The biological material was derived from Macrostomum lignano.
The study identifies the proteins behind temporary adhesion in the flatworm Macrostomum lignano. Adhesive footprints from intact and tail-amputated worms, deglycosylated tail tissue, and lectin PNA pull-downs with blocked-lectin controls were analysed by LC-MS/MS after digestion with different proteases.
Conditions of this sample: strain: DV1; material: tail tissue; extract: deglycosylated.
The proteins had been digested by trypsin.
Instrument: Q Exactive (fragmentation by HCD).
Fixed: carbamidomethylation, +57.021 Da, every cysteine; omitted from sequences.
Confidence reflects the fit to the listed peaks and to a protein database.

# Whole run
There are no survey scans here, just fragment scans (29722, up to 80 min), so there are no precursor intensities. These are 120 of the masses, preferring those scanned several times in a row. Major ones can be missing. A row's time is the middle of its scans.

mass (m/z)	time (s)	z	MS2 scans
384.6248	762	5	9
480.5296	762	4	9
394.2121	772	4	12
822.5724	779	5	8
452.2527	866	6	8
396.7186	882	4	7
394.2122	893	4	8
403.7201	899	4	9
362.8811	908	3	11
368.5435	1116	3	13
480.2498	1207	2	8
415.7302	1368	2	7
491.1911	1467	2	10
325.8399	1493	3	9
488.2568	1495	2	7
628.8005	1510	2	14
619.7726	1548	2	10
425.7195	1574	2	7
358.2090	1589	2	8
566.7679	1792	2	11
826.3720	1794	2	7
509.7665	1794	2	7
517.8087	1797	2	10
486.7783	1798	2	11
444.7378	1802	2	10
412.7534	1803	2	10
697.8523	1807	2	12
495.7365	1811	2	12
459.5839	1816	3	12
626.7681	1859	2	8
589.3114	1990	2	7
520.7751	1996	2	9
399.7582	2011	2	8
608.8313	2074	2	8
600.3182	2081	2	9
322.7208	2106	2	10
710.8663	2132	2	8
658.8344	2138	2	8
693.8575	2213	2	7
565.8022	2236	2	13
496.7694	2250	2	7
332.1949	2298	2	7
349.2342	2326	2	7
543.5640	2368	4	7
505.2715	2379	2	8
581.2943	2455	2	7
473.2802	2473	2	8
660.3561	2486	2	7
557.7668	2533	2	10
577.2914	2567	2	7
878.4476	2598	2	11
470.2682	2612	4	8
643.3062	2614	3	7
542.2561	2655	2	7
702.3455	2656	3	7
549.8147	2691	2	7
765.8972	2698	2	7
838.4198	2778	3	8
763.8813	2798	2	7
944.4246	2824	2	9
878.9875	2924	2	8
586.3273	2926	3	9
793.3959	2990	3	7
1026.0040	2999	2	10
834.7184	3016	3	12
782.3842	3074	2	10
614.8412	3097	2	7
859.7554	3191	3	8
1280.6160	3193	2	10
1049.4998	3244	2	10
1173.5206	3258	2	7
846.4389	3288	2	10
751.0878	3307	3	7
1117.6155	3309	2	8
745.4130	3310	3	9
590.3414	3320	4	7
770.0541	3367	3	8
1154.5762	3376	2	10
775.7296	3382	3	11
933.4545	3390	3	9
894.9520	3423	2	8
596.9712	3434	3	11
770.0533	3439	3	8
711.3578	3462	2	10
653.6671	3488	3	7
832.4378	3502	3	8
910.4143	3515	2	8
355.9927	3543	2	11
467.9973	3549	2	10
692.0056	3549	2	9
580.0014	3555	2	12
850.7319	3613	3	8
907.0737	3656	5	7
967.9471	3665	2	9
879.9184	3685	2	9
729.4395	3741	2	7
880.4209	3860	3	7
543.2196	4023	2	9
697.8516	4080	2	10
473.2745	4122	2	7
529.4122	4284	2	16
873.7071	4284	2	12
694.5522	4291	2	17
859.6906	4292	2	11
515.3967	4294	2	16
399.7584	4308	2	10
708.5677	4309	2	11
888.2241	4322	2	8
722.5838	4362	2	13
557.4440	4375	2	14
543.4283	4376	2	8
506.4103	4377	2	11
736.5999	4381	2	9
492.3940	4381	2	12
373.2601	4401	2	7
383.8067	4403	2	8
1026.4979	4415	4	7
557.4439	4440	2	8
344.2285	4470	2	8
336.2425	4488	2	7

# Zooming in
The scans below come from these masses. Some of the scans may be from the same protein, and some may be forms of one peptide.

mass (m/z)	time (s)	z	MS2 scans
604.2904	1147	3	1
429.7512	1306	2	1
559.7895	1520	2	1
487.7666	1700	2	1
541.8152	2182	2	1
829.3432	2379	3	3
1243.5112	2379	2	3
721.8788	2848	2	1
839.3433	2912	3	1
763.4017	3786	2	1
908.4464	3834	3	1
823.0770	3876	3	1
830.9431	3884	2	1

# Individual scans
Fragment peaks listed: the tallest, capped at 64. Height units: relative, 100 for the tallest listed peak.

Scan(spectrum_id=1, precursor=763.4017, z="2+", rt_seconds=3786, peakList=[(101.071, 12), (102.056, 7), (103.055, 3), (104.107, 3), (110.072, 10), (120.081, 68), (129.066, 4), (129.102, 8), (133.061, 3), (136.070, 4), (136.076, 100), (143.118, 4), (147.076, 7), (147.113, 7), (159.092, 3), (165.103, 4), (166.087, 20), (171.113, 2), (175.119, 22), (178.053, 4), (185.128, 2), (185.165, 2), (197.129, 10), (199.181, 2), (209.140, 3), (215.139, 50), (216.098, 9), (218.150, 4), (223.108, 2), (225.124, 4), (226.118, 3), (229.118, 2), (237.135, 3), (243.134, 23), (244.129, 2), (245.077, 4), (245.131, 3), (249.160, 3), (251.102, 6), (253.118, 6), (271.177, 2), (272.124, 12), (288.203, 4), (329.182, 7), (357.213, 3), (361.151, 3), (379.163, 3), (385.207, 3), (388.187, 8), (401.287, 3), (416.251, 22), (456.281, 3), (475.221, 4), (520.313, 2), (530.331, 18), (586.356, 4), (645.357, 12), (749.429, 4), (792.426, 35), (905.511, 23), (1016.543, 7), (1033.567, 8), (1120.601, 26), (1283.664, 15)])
Top hit: ELYSQIFDELIR
Confidence: near certain, 99%
Could also be: none close
Protein: Dynein, axonemal, light intermediate chain 1 (A0A1I8HJS7)
Fragment matches:
m/z 101.071: immonium Q
m/z 102.056: a1
m/z 120.081: immonium F
m/z 136.076: immonium Y
m/z 175.119: y1
m/z 215.139: a2
m/z 216.098: int(SQ)
m/z 223.108: int(YS-CO)
m/z 225.124: b2-H2O
m/z 243.134: b2
m/z 245.077: int(DE)
m/z 251.102: int(YS)
m/z 271.177: y2-NH3
m/z 288.203: y2
m/z 329.182: int(SQI)
m/z 361.151: int(YSQ-H2O)
m/z 379.163: int(YSQ)
m/z 388.187: b3-H2O
m/z 401.287: y3
m/z 475.221: b4-H2O
m/z 530.331: y4
m/z 645.357: y5
m/z 792.426: y6
m/z 905.511: y7
m/z 1016.543: y8-NH3
m/z 1033.567: y8
m/z 1120.601: y9
m/z 1283.664: y10

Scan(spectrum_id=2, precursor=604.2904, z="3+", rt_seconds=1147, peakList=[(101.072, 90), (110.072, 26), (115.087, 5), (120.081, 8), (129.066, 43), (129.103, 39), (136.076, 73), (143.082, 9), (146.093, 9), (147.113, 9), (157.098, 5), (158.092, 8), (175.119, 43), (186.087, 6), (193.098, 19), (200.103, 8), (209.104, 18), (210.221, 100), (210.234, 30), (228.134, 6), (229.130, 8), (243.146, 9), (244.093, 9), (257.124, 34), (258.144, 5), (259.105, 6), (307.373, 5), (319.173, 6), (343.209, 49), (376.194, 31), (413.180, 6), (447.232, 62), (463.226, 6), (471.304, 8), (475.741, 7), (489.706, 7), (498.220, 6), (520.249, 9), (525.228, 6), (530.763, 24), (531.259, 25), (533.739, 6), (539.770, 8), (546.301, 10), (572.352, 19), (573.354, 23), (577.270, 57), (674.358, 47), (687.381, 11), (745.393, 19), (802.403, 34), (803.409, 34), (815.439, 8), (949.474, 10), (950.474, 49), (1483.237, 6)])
Top hit: GGGVGGHSSNAGGAAAGVAGSGR
Confidence: very likely, 90%
Could also be: none close
Protein: Protein kinase domain-containing protein (A0A1I8ISC3)
Fragment matches:
m/z 110.072: immonium H
m/z 158.092: y1-NH3
m/z 175.119: y1
m/z 186.087: int(AGG)
m/z 200.103: int(GAA)
m/z 228.134: int(AGV)
m/z 257.124: int(AGGA)
m/z 319.173: y3
m/z 376.194: y4
m/z 447.232: y5
m/z 489.706: b13-NH3++
m/z 498.220: b13++
m/z 525.228: b14-NH3++
m/z 533.739: b14++
m/z 546.301: y6
m/z 674.358: y8
m/z 745.393: y9

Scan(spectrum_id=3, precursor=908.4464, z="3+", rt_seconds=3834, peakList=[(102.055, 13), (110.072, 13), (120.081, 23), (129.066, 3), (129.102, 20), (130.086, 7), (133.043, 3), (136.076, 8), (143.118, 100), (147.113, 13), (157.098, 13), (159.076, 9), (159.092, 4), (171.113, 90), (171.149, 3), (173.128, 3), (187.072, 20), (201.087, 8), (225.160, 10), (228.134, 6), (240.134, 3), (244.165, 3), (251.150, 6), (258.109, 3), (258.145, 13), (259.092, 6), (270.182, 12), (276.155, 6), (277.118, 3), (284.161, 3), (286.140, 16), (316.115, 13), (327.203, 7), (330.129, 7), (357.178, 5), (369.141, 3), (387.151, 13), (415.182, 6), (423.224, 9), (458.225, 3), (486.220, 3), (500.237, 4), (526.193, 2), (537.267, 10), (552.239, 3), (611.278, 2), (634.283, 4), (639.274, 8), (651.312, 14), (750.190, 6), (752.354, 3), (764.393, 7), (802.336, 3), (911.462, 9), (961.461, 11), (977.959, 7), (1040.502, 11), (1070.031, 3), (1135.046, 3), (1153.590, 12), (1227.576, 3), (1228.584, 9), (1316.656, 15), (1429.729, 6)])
Top hit: AVVGEEALSADDHLYLEFLNNFEK
Confidence: near certain, 99%
Could also be: none close
Protein: Vacuolar proton pump subunit B (BOX15_Mlig034546g1, A0A267F2C3)
Fragment matches:
m/z 102.055: immonium E
m/z 110.072: immonium H
m/z 120.081: immonium F
m/z 129.102: y1-H2O
m/z 130.086: y1-NH3
m/z 136.076: immonium Y
m/z 143.118: a2
m/z 147.113: y1
m/z 157.098: int(VG)
m/z 159.076: int(SA)
m/z 171.113: b2
m/z 187.072: int(GE)
m/z 201.087: int(EA)
m/z 228.134: int(LN)
m/z 251.150: int(HL)
m/z 258.145: y2-H2O
m/z 259.092: int(EE)
m/z 270.182: b3
m/z 276.155: y2
m/z 277.118: int(EF)
m/z 286.140: int(VGE)
m/z 316.115: int(GEE)
m/z 327.203: b4
m/z 330.129: int(EEA)
m/z 387.151: int(GEEA)
m/z 415.182: int(VGEE)
m/z 423.224: y3
m/z 537.267: y4
m/z 634.283: y5-NH3
m/z 651.312: y5
m/z 764.393: y6
m/z 911.462: y7
m/z 977.959: y16++
m/z 1040.502: y8
m/z 1070.031: y18++
m/z 1153.590: y9
m/z 1227.576: y21++
m/z 1316.656: y10
m/z 1429.729: y11

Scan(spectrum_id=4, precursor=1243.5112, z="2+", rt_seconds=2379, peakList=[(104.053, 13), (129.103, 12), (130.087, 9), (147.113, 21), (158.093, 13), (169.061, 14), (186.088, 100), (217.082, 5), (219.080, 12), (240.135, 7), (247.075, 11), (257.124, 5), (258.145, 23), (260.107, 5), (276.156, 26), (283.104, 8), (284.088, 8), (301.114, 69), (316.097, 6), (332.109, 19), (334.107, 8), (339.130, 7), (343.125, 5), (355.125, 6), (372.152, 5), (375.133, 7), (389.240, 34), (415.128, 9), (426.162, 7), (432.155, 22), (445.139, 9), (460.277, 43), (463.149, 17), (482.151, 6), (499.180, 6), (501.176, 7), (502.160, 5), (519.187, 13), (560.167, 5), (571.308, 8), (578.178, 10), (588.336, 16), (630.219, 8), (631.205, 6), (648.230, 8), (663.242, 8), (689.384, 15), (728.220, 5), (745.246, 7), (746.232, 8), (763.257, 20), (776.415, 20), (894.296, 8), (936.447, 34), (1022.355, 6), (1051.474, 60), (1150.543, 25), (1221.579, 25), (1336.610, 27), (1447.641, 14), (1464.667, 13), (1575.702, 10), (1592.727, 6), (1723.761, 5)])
Top hit: NADMSEDMQQDAVDCSTQALEK
Confidence: near certain, 99%
Could also be: none close
Protein: a variant or close relative of BHLH domain-containing protein (A0A1I8IL16)
Fragment matches:
m/z 104.053: immonium M
m/z 129.103: y1-H2O
m/z 130.087: y1-NH3
m/z 147.113: y1
m/z 158.093: a2
m/z 169.061: b2-NH3
m/z 186.088: b2
m/z 217.082: int(SE)
m/z 219.080: int(MS)
m/z 247.075: int(DM)
m/z 257.124: int(QQ)
m/z 258.145: y2-H2O
m/z 260.107: int(MQ)
m/z 276.156: y2
m/z 283.104: b3-H2O
m/z 284.088: b3-NH3
m/z 301.114: b3
m/z 316.097: int(DMS-H2O)
m/z 332.109: int(SED)
m/z 334.107: int(DMS)
m/z 372.152: int(QQD)
m/z 375.133: int(DMQ)
m/z 389.240: y3
m/z 415.128: b4-NH3
m/z 432.155: b4
m/z 460.277: y4
m/z 463.149: int(DMSE)
m/z 501.176: b5-H2O
m/z 502.160: b5-NH3
m/z 519.187: b5
m/z 571.308: y5-NH3
m/z 588.336: y5
m/z 630.219: b6-H2O
m/z 631.205: b6-NH3
m/z 648.230: b6
m/z 689.384: y6
m/z 745.246: b7-H2O
m/z 746.232: b7-NH3
m/z 763.257: b7
m/z 776.415: y7
m/z 894.296: b8
m/z 936.447: y8
m/z 1022.355: b9
m/z 1051.474: y9
m/z 1150.543: y10
m/z 1221.579: y11
m/z 1336.610: y12
m/z 1447.641: y13-NH3
m/z 1464.667: y13
m/z 1575.702: y14-NH3
m/z 1592.727: y14
m/z 1723.761: y15

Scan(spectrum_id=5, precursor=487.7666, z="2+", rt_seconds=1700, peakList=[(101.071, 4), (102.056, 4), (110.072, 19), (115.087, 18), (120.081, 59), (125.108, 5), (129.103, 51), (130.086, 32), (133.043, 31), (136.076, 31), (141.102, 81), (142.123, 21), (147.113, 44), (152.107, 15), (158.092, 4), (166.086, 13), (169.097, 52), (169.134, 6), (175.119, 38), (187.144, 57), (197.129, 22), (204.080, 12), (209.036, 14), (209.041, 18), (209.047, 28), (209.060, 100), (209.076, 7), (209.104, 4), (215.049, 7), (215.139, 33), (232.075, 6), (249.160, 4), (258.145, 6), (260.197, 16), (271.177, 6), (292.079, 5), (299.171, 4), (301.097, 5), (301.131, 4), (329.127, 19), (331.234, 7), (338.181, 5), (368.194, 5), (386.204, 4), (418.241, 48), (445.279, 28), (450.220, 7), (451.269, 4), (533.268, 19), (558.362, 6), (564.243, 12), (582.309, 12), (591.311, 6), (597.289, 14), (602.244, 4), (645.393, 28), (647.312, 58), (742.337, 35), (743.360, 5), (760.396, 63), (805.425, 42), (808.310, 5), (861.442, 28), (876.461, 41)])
Top hit: LTLNDGSVR
Confidence: very likely, 95%
Could also be: none close
Protein: Vacuolar proton pump subunit B (BOX15_Mlig034546g1, A0A267F2C3)
Fragment matches:
m/z 158.092: y1-NH3
m/z 175.119: y1
m/z 187.144: a2
m/z 197.129: b2-H2O
m/z 215.139: b2
m/z 418.241: y4
m/z 533.268: y5
m/z 597.289: b6-NH3
m/z 647.312: y6
m/z 760.396: y7
m/z 861.442: y8

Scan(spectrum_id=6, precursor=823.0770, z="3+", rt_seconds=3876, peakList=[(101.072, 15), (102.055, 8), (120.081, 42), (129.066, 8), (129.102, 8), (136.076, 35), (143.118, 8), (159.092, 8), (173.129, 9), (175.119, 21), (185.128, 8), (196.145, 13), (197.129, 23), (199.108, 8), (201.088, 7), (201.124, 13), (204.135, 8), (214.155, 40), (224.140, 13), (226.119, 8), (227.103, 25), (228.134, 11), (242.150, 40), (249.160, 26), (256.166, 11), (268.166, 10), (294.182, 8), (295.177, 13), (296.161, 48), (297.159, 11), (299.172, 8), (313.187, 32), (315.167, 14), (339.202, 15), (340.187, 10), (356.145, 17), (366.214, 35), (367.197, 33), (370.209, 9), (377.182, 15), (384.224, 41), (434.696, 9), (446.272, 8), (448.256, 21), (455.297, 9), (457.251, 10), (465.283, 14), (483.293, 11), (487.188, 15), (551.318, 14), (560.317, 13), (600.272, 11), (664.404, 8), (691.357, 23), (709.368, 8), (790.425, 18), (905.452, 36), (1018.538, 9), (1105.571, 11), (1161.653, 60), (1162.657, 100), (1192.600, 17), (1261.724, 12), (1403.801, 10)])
Top hit: IYPEEMIQTGISSIDVMNSIAR
Confidence: very likely, 90%
Could also be: none close
Protein: Vacuolar proton pump subunit B (BOX15_Mlig034546g1, A0A267F2C3)
Fragment matches:
m/z 101.072: immonium Q
m/z 102.055: immonium E
m/z 136.076: immonium Y
m/z 175.119: y1
m/z 249.160: a2
m/z 446.272: y4
m/z 560.317: y5
m/z 691.357: y6
m/z 790.425: y7
m/z 905.452: y8
m/z 1018.538: y9
m/z 1105.571: y10
m/z 1192.600: y11

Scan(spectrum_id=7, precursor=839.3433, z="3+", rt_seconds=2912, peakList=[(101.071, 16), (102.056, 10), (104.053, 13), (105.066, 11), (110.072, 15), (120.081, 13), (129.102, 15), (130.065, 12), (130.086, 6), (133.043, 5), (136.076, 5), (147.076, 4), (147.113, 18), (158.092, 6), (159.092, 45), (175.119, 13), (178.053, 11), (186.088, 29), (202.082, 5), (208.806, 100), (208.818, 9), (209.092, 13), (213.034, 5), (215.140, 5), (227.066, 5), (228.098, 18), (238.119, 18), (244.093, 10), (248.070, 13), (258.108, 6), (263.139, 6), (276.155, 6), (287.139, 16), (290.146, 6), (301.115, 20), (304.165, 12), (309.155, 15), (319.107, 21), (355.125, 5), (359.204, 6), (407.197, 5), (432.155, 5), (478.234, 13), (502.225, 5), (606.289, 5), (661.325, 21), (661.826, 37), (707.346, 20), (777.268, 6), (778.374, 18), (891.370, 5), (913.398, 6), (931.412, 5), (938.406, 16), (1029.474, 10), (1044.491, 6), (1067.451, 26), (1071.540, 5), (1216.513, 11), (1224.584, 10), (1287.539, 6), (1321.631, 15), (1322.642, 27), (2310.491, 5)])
Top hit: NADMSEEMQQDAVECATQAMEK
Confidence: near certain, 99%
Could also be: none close
Protein: a variant or close relative of BHLH domain-containing protein (A0A1I8IL16)
Fragment matches:
m/z 101.071: immonium Q
m/z 102.056: immonium E
m/z 104.053: immonium M
m/z 129.102: y1-H2O
m/z 130.086: y1-NH3
m/z 133.043: immonium C(cam)
m/z 147.113: y1
m/z 158.092: a2
m/z 186.088: b2
m/z 276.155: y2
m/z 301.115: b3
m/z 407.197: y3
m/z 432.155: b4
m/z 478.234: y4
m/z 606.289: y5
m/z 707.346: y6
m/z 777.268: b7
m/z 778.374: y7
m/z 938.406: y8
m/z 1067.451: y9

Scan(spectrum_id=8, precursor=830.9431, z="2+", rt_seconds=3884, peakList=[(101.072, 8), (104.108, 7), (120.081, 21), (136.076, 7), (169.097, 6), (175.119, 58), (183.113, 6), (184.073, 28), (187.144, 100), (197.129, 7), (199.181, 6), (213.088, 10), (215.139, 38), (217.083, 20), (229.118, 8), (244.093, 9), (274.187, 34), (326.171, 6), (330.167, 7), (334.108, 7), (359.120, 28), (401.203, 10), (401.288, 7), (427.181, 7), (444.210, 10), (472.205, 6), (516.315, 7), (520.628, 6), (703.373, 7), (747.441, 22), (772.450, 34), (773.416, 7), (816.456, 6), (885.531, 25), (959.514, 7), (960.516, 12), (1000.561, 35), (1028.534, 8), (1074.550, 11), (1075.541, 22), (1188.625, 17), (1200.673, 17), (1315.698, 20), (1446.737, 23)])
Top hit: TIMDSLDLGWQLLR
Confidence: near certain, 99%
Could also be: none close
Protein: Vacuolar proton pump subunit B (BOX15_Mlig034546g1, A0A267F2C3)
Fragment matches:
m/z 101.072: immonium Q
m/z 175.119: y1
m/z 187.144: a2
m/z 197.129: b2-H2O
m/z 215.139: b2
m/z 229.118: int(LD)
m/z 334.108: int(MDS)
m/z 401.288: y3
m/z 772.450: y6
m/z 885.531: y7
m/z 1000.561: y8
m/z 1200.673: y10
m/z 1315.698: y11
m/z 1446.737: y12

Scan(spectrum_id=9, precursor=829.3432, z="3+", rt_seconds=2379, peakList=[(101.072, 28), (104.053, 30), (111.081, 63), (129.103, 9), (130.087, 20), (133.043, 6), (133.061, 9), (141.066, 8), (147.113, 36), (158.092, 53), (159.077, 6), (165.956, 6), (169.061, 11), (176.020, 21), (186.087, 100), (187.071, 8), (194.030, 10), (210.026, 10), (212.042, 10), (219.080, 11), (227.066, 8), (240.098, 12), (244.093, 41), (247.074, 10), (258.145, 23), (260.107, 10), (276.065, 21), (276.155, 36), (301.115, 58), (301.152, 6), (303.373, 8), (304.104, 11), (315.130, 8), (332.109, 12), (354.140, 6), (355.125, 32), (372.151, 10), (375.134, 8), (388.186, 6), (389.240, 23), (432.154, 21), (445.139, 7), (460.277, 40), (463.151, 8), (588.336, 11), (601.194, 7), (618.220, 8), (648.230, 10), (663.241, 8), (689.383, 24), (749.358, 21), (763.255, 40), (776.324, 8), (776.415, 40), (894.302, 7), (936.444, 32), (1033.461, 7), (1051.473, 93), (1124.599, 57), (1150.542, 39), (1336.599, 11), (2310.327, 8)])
The same neutral mass as scan 4, at another charge and at about the same time. The peaks in common include that scan's y4, y5, y6, y7, y8, y9, y10 and y12.
Top hit: NADMSEDMQQDAVDCSTQALEK
Confidence: near certain, 99%
Could also be: none close
Protein: a variant or close relative of BHLH domain-containing protein (A0A1I8IL16)
Fragment matches:
m/z 101.072: immonium Q
m/z 104.053: immonium M
m/z 129.103: y1-H2O
m/z 130.087: y1-NH3
m/z 133.043: immonium C(cam)
m/z 147.113: y1
m/z 158.092: a2
m/z 159.077: int(AD-CO)
m/z 169.061: b2-NH3
m/z 186.087: b2
m/z 187.071: int(AD)
m/z 219.080: int(MS)
m/z 244.093: int(QD)
m/z 247.074: int(DM)
m/z 258.145: y2-H2O
m/z 260.107: int(MQ)
m/z 276.065: int(DC)
m/z 276.155: y2
m/z 301.115: b3
m/z 301.152: int(TQA)
m/z 315.130: int(QDA)
m/z 332.109: int(SED)
m/z 372.151: int(QQD)
m/z 375.134: int(DMQ)
m/z 388.186: int(STQA)
m/z 389.240: y3
m/z 432.154: b4
m/z 460.277: y4
m/z 463.151: int(DMSE)
m/z 588.336: y5
m/z 648.230: b6
m/z 689.383: y6
m/z 763.255: b7
m/z 776.415: y7
m/z 894.302: b8
m/z 936.444: y8
m/z 1033.461: y9-H2O
m/z 1051.473: y9
m/z 1150.542: y10
m/z 1336.599: y12

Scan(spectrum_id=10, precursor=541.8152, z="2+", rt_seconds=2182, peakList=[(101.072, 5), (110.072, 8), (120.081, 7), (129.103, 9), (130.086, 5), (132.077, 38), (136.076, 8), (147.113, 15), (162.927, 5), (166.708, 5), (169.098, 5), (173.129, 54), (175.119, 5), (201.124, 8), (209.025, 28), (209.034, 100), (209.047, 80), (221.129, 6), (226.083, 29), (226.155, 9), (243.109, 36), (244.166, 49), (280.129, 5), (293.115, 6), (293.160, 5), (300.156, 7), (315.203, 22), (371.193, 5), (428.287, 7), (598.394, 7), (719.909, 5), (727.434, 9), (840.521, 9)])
Top hit: NQLEGIIAPK
Confidence: near certain, 99%
Could also be: none close
Protein: Dynein, axonemal, light intermediate chain 1 (A0A1I8HJS7)
Fragment matches:
m/z 101.072: immonium Q
m/z 129.103: y1-H2O
m/z 130.086: y1-NH3
m/z 147.113: y1
m/z 226.083: b2-NH3
m/z 226.155: y2-H2O
m/z 243.109: b2
m/z 244.166: y2
m/z 300.156: int(LEG)
m/z 315.203: y3
m/z 371.193: int(QLE)
m/z 428.287: y4
m/z 598.394: y6
m/z 727.434: y7
m/z 840.521: y8

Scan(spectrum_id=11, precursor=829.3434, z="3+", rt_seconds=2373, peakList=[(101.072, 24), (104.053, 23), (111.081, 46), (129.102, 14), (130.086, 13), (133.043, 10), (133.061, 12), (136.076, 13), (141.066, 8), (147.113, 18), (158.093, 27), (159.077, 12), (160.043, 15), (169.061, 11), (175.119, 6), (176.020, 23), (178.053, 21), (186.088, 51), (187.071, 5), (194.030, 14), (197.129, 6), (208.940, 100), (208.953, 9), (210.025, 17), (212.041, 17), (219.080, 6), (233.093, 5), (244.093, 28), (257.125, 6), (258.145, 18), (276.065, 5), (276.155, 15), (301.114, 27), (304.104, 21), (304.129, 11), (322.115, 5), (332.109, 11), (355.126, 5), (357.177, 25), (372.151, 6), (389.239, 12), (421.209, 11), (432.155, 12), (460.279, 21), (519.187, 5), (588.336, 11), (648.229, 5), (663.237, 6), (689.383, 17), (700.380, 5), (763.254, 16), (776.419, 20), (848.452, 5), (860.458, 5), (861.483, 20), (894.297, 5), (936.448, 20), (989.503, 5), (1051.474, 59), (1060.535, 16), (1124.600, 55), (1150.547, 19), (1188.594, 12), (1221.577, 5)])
Same neutral mass as scan 4, in a different charge state and at about the same time. Recurring here: that scan's y4, y5, y6, y7, y8, y9, y10 and y11.
Top hit: NADMSEDMQQDAVDCSTQALEK
Confidence: near certain, 99%
Could also be: none close
Protein: a variant or close relative of BHLH domain-containing protein (A0A1I8IL16)
Fragment matches:
m/z 101.072: immonium Q
m/z 104.053: immonium M
m/z 129.102: y1-H2O
m/z 130.086: y1-NH3
m/z 133.043: immonium C(cam)
m/z 147.113: y1
m/z 158.093: a2
m/z 159.077: int(AD-CO)
m/z 169.061: b2-NH3
m/z 186.088: b2
m/z 187.071: int(AD)
m/z 219.080: int(MS)
m/z 244.093: int(QD)
m/z 257.125: int(QQ)
m/z 258.145: y2-H2O
m/z 276.065: int(DC)
m/z 276.155: y2
m/z 301.114: b3
m/z 332.109: int(SED)
m/z 372.151: int(QQD)
m/z 389.239: y3
m/z 432.155: b4
m/z 460.279: y4
m/z 519.187: b5
m/z 588.336: y5
m/z 648.229: b6
m/z 689.383: y6
m/z 763.254: b7
m/z 776.419: y7
m/z 894.297: b8
m/z 936.448: y8
m/z 1051.474: y9
m/z 1150.547: y10
m/z 1221.577: y11

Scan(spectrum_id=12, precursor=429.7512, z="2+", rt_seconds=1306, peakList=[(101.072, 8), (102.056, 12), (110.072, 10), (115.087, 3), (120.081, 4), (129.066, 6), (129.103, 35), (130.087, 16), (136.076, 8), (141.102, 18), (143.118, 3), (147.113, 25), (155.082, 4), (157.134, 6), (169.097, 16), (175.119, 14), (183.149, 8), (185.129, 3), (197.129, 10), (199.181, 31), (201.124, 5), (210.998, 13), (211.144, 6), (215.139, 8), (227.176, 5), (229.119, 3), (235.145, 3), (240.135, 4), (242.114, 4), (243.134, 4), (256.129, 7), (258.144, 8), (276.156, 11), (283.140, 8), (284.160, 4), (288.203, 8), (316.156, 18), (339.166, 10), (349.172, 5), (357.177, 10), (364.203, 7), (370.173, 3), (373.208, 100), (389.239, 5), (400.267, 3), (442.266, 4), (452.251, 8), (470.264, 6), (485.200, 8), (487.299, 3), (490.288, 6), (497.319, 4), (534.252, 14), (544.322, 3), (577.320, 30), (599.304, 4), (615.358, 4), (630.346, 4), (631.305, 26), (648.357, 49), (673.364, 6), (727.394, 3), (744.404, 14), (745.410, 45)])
Top hit: IPASTIEK
Confidence: near certain, 99%
Could also be: none close
Protein: Vacuolar proton pump subunit B (BOX15_Mlig034546g1, A0A267F2C3)
Fragment matches:
m/z 102.056: immonium E
m/z 129.103: y1-H2O
m/z 130.087: y1-NH3
m/z 141.102: int(PA-CO)
m/z 147.113: y1
m/z 169.097: int(PA)
m/z 183.149: a2
m/z 197.129: int(TI-H2O)
m/z 211.144: b2
m/z 215.139: int(TI)
m/z 243.134: int(IE)
m/z 256.129: int(PAS)
m/z 258.144: y2-H2O
m/z 276.156: y2
m/z 357.177: int(PAST)
m/z 364.203: y7-H2O++
m/z 373.208: y7++
m/z 389.239: y3
m/z 442.266: a5
m/z 452.251: b5-H2O
m/z 470.264: b5
m/z 490.288: y4
m/z 577.320: y5
m/z 599.304: int(PASTIE)
m/z 630.346: y6-H2O
m/z 648.357: y6
m/z 727.394: y7-H2O
m/z 745.410: y7

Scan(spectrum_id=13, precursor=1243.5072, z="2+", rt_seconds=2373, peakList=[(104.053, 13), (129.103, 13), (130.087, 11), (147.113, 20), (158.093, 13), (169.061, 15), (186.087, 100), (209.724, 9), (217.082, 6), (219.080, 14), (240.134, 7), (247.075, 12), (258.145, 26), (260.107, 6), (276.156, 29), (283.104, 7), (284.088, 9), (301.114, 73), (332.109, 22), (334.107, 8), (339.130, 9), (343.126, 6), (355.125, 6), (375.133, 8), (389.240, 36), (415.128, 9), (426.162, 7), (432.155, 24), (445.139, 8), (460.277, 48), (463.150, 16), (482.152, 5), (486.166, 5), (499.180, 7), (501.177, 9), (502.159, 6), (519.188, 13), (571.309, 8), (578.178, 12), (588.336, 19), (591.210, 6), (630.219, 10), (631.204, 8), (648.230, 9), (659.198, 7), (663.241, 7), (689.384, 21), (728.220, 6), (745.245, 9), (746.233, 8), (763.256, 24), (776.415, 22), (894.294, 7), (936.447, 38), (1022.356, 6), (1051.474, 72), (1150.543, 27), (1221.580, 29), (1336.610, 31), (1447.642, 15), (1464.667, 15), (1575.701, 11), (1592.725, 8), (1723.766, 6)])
The same neutral mass as scan 9, in a different charge state and at about the same time. Recurring here: that scan's y4, y5, y6, y7, y8, y9, y10 and y12.
Top hit: NADMSEDMQQDAVDCSTQALEK
Confidence: near certain, 99%
Could also be: none close
Protein: a variant or close relative of BHLH domain-containing protein (A0A1I8IL16)
Fragment matches:
m/z 104.053: immonium M
m/z 129.103: y1-H2O
m/z 130.087: y1-NH3
m/z 147.113: y1
m/z 158.093: a2
m/z 169.061: b2-NH3
m/z 186.087: b2
m/z 217.082: int(SE)
m/z 219.080: int(MS)
m/z 247.075: int(DM)
m/z 258.145: y2-H2O
m/z 260.107: int(MQ)
m/z 276.156: y2
m/z 283.104: b3-H2O
m/z 284.088: b3-NH3
m/z 301.114: b3
m/z 332.109: int(SED)
m/z 334.107: int(DMS)
m/z 375.133: int(DMQ)
m/z 389.240: y3
m/z 415.128: b4-NH3
m/z 432.155: b4
m/z 460.277: y4
m/z 463.150: int(DMSE)
m/z 501.177: b5-H2O
m/z 502.159: b5-NH3
m/z 519.188: b5
m/z 571.309: y5-NH3
m/z 588.336: y5
m/z 630.219: b6-H2O
m/z 631.204: b6-NH3
m/z 648.230: b6
m/z 689.384: y6
m/z 745.245: b7-H2O
m/z 746.233: b7-NH3
m/z 763.256: b7
m/z 776.415: y7
m/z 894.294: b8
m/z 936.447: y8
m/z 1022.356: b9
m/z 1051.474: y9
m/z 1150.543: y10
m/z 1221.580: y11
m/z 1336.610: y12
m/z 1447.642: y13-NH3
m/z 1464.667: y13
m/z 1575.701: y14-NH3
m/z 1592.725: y14
m/z 1723.766: y15

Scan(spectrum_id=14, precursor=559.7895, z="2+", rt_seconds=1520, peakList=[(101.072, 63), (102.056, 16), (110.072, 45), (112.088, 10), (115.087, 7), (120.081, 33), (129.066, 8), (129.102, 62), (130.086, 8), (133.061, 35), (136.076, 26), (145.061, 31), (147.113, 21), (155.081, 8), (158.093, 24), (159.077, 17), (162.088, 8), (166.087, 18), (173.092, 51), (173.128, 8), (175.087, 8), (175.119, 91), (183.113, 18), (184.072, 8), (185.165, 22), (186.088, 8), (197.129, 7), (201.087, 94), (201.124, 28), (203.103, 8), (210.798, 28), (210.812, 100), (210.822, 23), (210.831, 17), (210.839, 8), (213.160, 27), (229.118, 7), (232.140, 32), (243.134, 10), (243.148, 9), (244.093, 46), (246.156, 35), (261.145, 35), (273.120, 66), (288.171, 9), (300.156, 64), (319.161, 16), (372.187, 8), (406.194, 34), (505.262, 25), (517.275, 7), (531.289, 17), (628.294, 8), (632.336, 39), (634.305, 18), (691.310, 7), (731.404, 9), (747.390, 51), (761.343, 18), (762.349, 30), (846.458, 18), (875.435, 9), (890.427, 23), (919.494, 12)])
Top hit: SGQVLEVSGDK
Confidence: near certain, 99%
Could also be: none close
Protein: Vacuolar proton pump subunit B (BOX15_Mlig034546g1, A0A267F2C3)
Fragment matches:
m/z 101.072: immonium Q
m/z 102.056: immonium E
m/z 129.102: y1-H2O
m/z 130.086: y1-NH3
m/z 145.061: b2
m/z 147.113: y1
m/z 273.120: b3
m/z 319.161: y3
m/z 372.187: b4
m/z 406.194: y4
m/z 505.262: y5
m/z 634.305: y6
m/z 747.390: y7
m/z 846.458: y8

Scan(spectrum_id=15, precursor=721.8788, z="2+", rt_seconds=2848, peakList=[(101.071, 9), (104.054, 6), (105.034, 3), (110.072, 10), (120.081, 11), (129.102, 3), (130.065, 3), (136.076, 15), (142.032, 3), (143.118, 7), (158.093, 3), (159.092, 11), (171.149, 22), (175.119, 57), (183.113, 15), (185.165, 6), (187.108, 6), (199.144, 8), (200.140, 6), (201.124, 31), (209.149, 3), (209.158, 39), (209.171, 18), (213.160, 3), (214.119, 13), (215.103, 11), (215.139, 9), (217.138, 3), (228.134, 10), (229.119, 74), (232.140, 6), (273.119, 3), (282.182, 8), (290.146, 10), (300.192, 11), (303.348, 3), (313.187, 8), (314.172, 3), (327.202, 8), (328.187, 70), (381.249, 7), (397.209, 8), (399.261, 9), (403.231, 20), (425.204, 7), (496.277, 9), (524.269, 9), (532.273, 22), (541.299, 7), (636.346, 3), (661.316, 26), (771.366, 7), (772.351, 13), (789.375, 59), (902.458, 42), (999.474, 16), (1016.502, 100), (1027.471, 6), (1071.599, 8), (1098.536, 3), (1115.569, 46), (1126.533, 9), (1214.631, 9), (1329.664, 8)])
Top hit: LDVVNLQEELDR
Confidence: near certain, 99%
Could also be: none close
Protein: Dynein, axonemal, light intermediate chain 1 (A0A1I8HJS7)
Fragment matches:
m/z 101.071: immonium Q
m/z 158.093: y1-NH3
m/z 171.149: int(VV-CO)
m/z 175.119: y1
m/z 187.108: int(DV-CO)
m/z 199.144: int(VV)
m/z 200.140: int(NL-CO)
m/z 201.124: a2
m/z 214.119: int(VN)
m/z 215.103: int(DV)
m/z 228.134: int(NL)
m/z 229.119: b2
m/z 273.119: y2-NH3
m/z 290.146: y2
m/z 300.192: a3
m/z 313.187: int(VVN)
m/z 314.172: int(DVV)
m/z 327.202: int(VNL)
m/z 328.187: b3
m/z 403.231: y3
m/z 524.269: b5-NH3
m/z 532.273: y4
m/z 541.299: b5
m/z 661.316: y5
m/z 771.366: y6-H2O
m/z 772.351: y6-NH3
m/z 789.375: y6
m/z 902.458: y7
m/z 999.474: y8-NH3
m/z 1016.502: y8
m/z 1098.536: y9-NH3
m/z 1115.569: y9
m/z 1214.631: y10
m/z 1329.664: y11

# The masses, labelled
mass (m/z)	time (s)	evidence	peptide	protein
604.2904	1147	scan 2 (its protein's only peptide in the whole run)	GGGVGGHSSNAGGAAAGVAGSGR	Protein kinase domain-containing protein (A0A1I8ISC3) (rests on one peptide)
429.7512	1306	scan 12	IPASTIEK	Vacuolar proton pump subunit B (A0A267F2C3)
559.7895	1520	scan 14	SGQVLEVSGDK	Vacuolar proton pump subunit B (A0A267F2C3)
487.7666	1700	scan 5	LTLNDGSVR	Vacuolar proton pump subunit B (A0A267F2C3)
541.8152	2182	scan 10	NQLEGIIAPK	Dynein, axonemal, light intermediate chain 1 (A0A1I8HJS7)
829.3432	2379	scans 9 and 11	NADMSEDMQQDAVDCSTQALEK	a variant or close relative of BHLH domain-containing protein (A0A1I8IL16)
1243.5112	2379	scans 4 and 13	NADMSEDMQQDAVDCSTQALEK	a variant or close relative of BHLH domain-containing protein (A0A1I8IL16)
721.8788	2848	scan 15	LDVVNLQEELDR	Dynein, axonemal, light intermediate chain 1 (A0A1I8HJS7)
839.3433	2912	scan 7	NADMSEEMQQDAVECATQAMEK	a variant or close relative of BHLH domain-containing protein (A0A1I8IL16)
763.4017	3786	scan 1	ELYSQIFDELIR	Dynein, axonemal, light intermediate chain 1 (A0A1I8HJS7)
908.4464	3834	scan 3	AVVGEEALSADDHLYLEFLNNFEK	Vacuolar proton pump subunit B (A0A267F2C3)
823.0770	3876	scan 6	IYPEEMIQTGISSIDVMNSIAR	Vacuolar proton pump subunit B (A0A267F2C3)
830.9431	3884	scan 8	TIMDSLDLGWQLLR	Vacuolar proton pump subunit B (A0A267F2C3)

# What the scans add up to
- Scans 1, 10 and 15: 3 peptides of Dynein, axonemal, light intermediate chain 1 (A0A1I8HJS7). These scans cover residues 98-109, 127-138 and 249-258 of its 259 residues.
- Scans 3, 5, 6, 8, 12 and 14: 6 peptides of Vacuolar proton pump subunit B (BOX15_Mlig034546g1, A0A267F2C3). These scans cover residues 55-74, 145-166, 419-442, 454-467 and 477-484 of its 494 residues.
- Scans 4, 7, 9, 11 and 13: 2 peptides of BHLH domain-containing protein (A0A1I8IL16) or of its close relatives.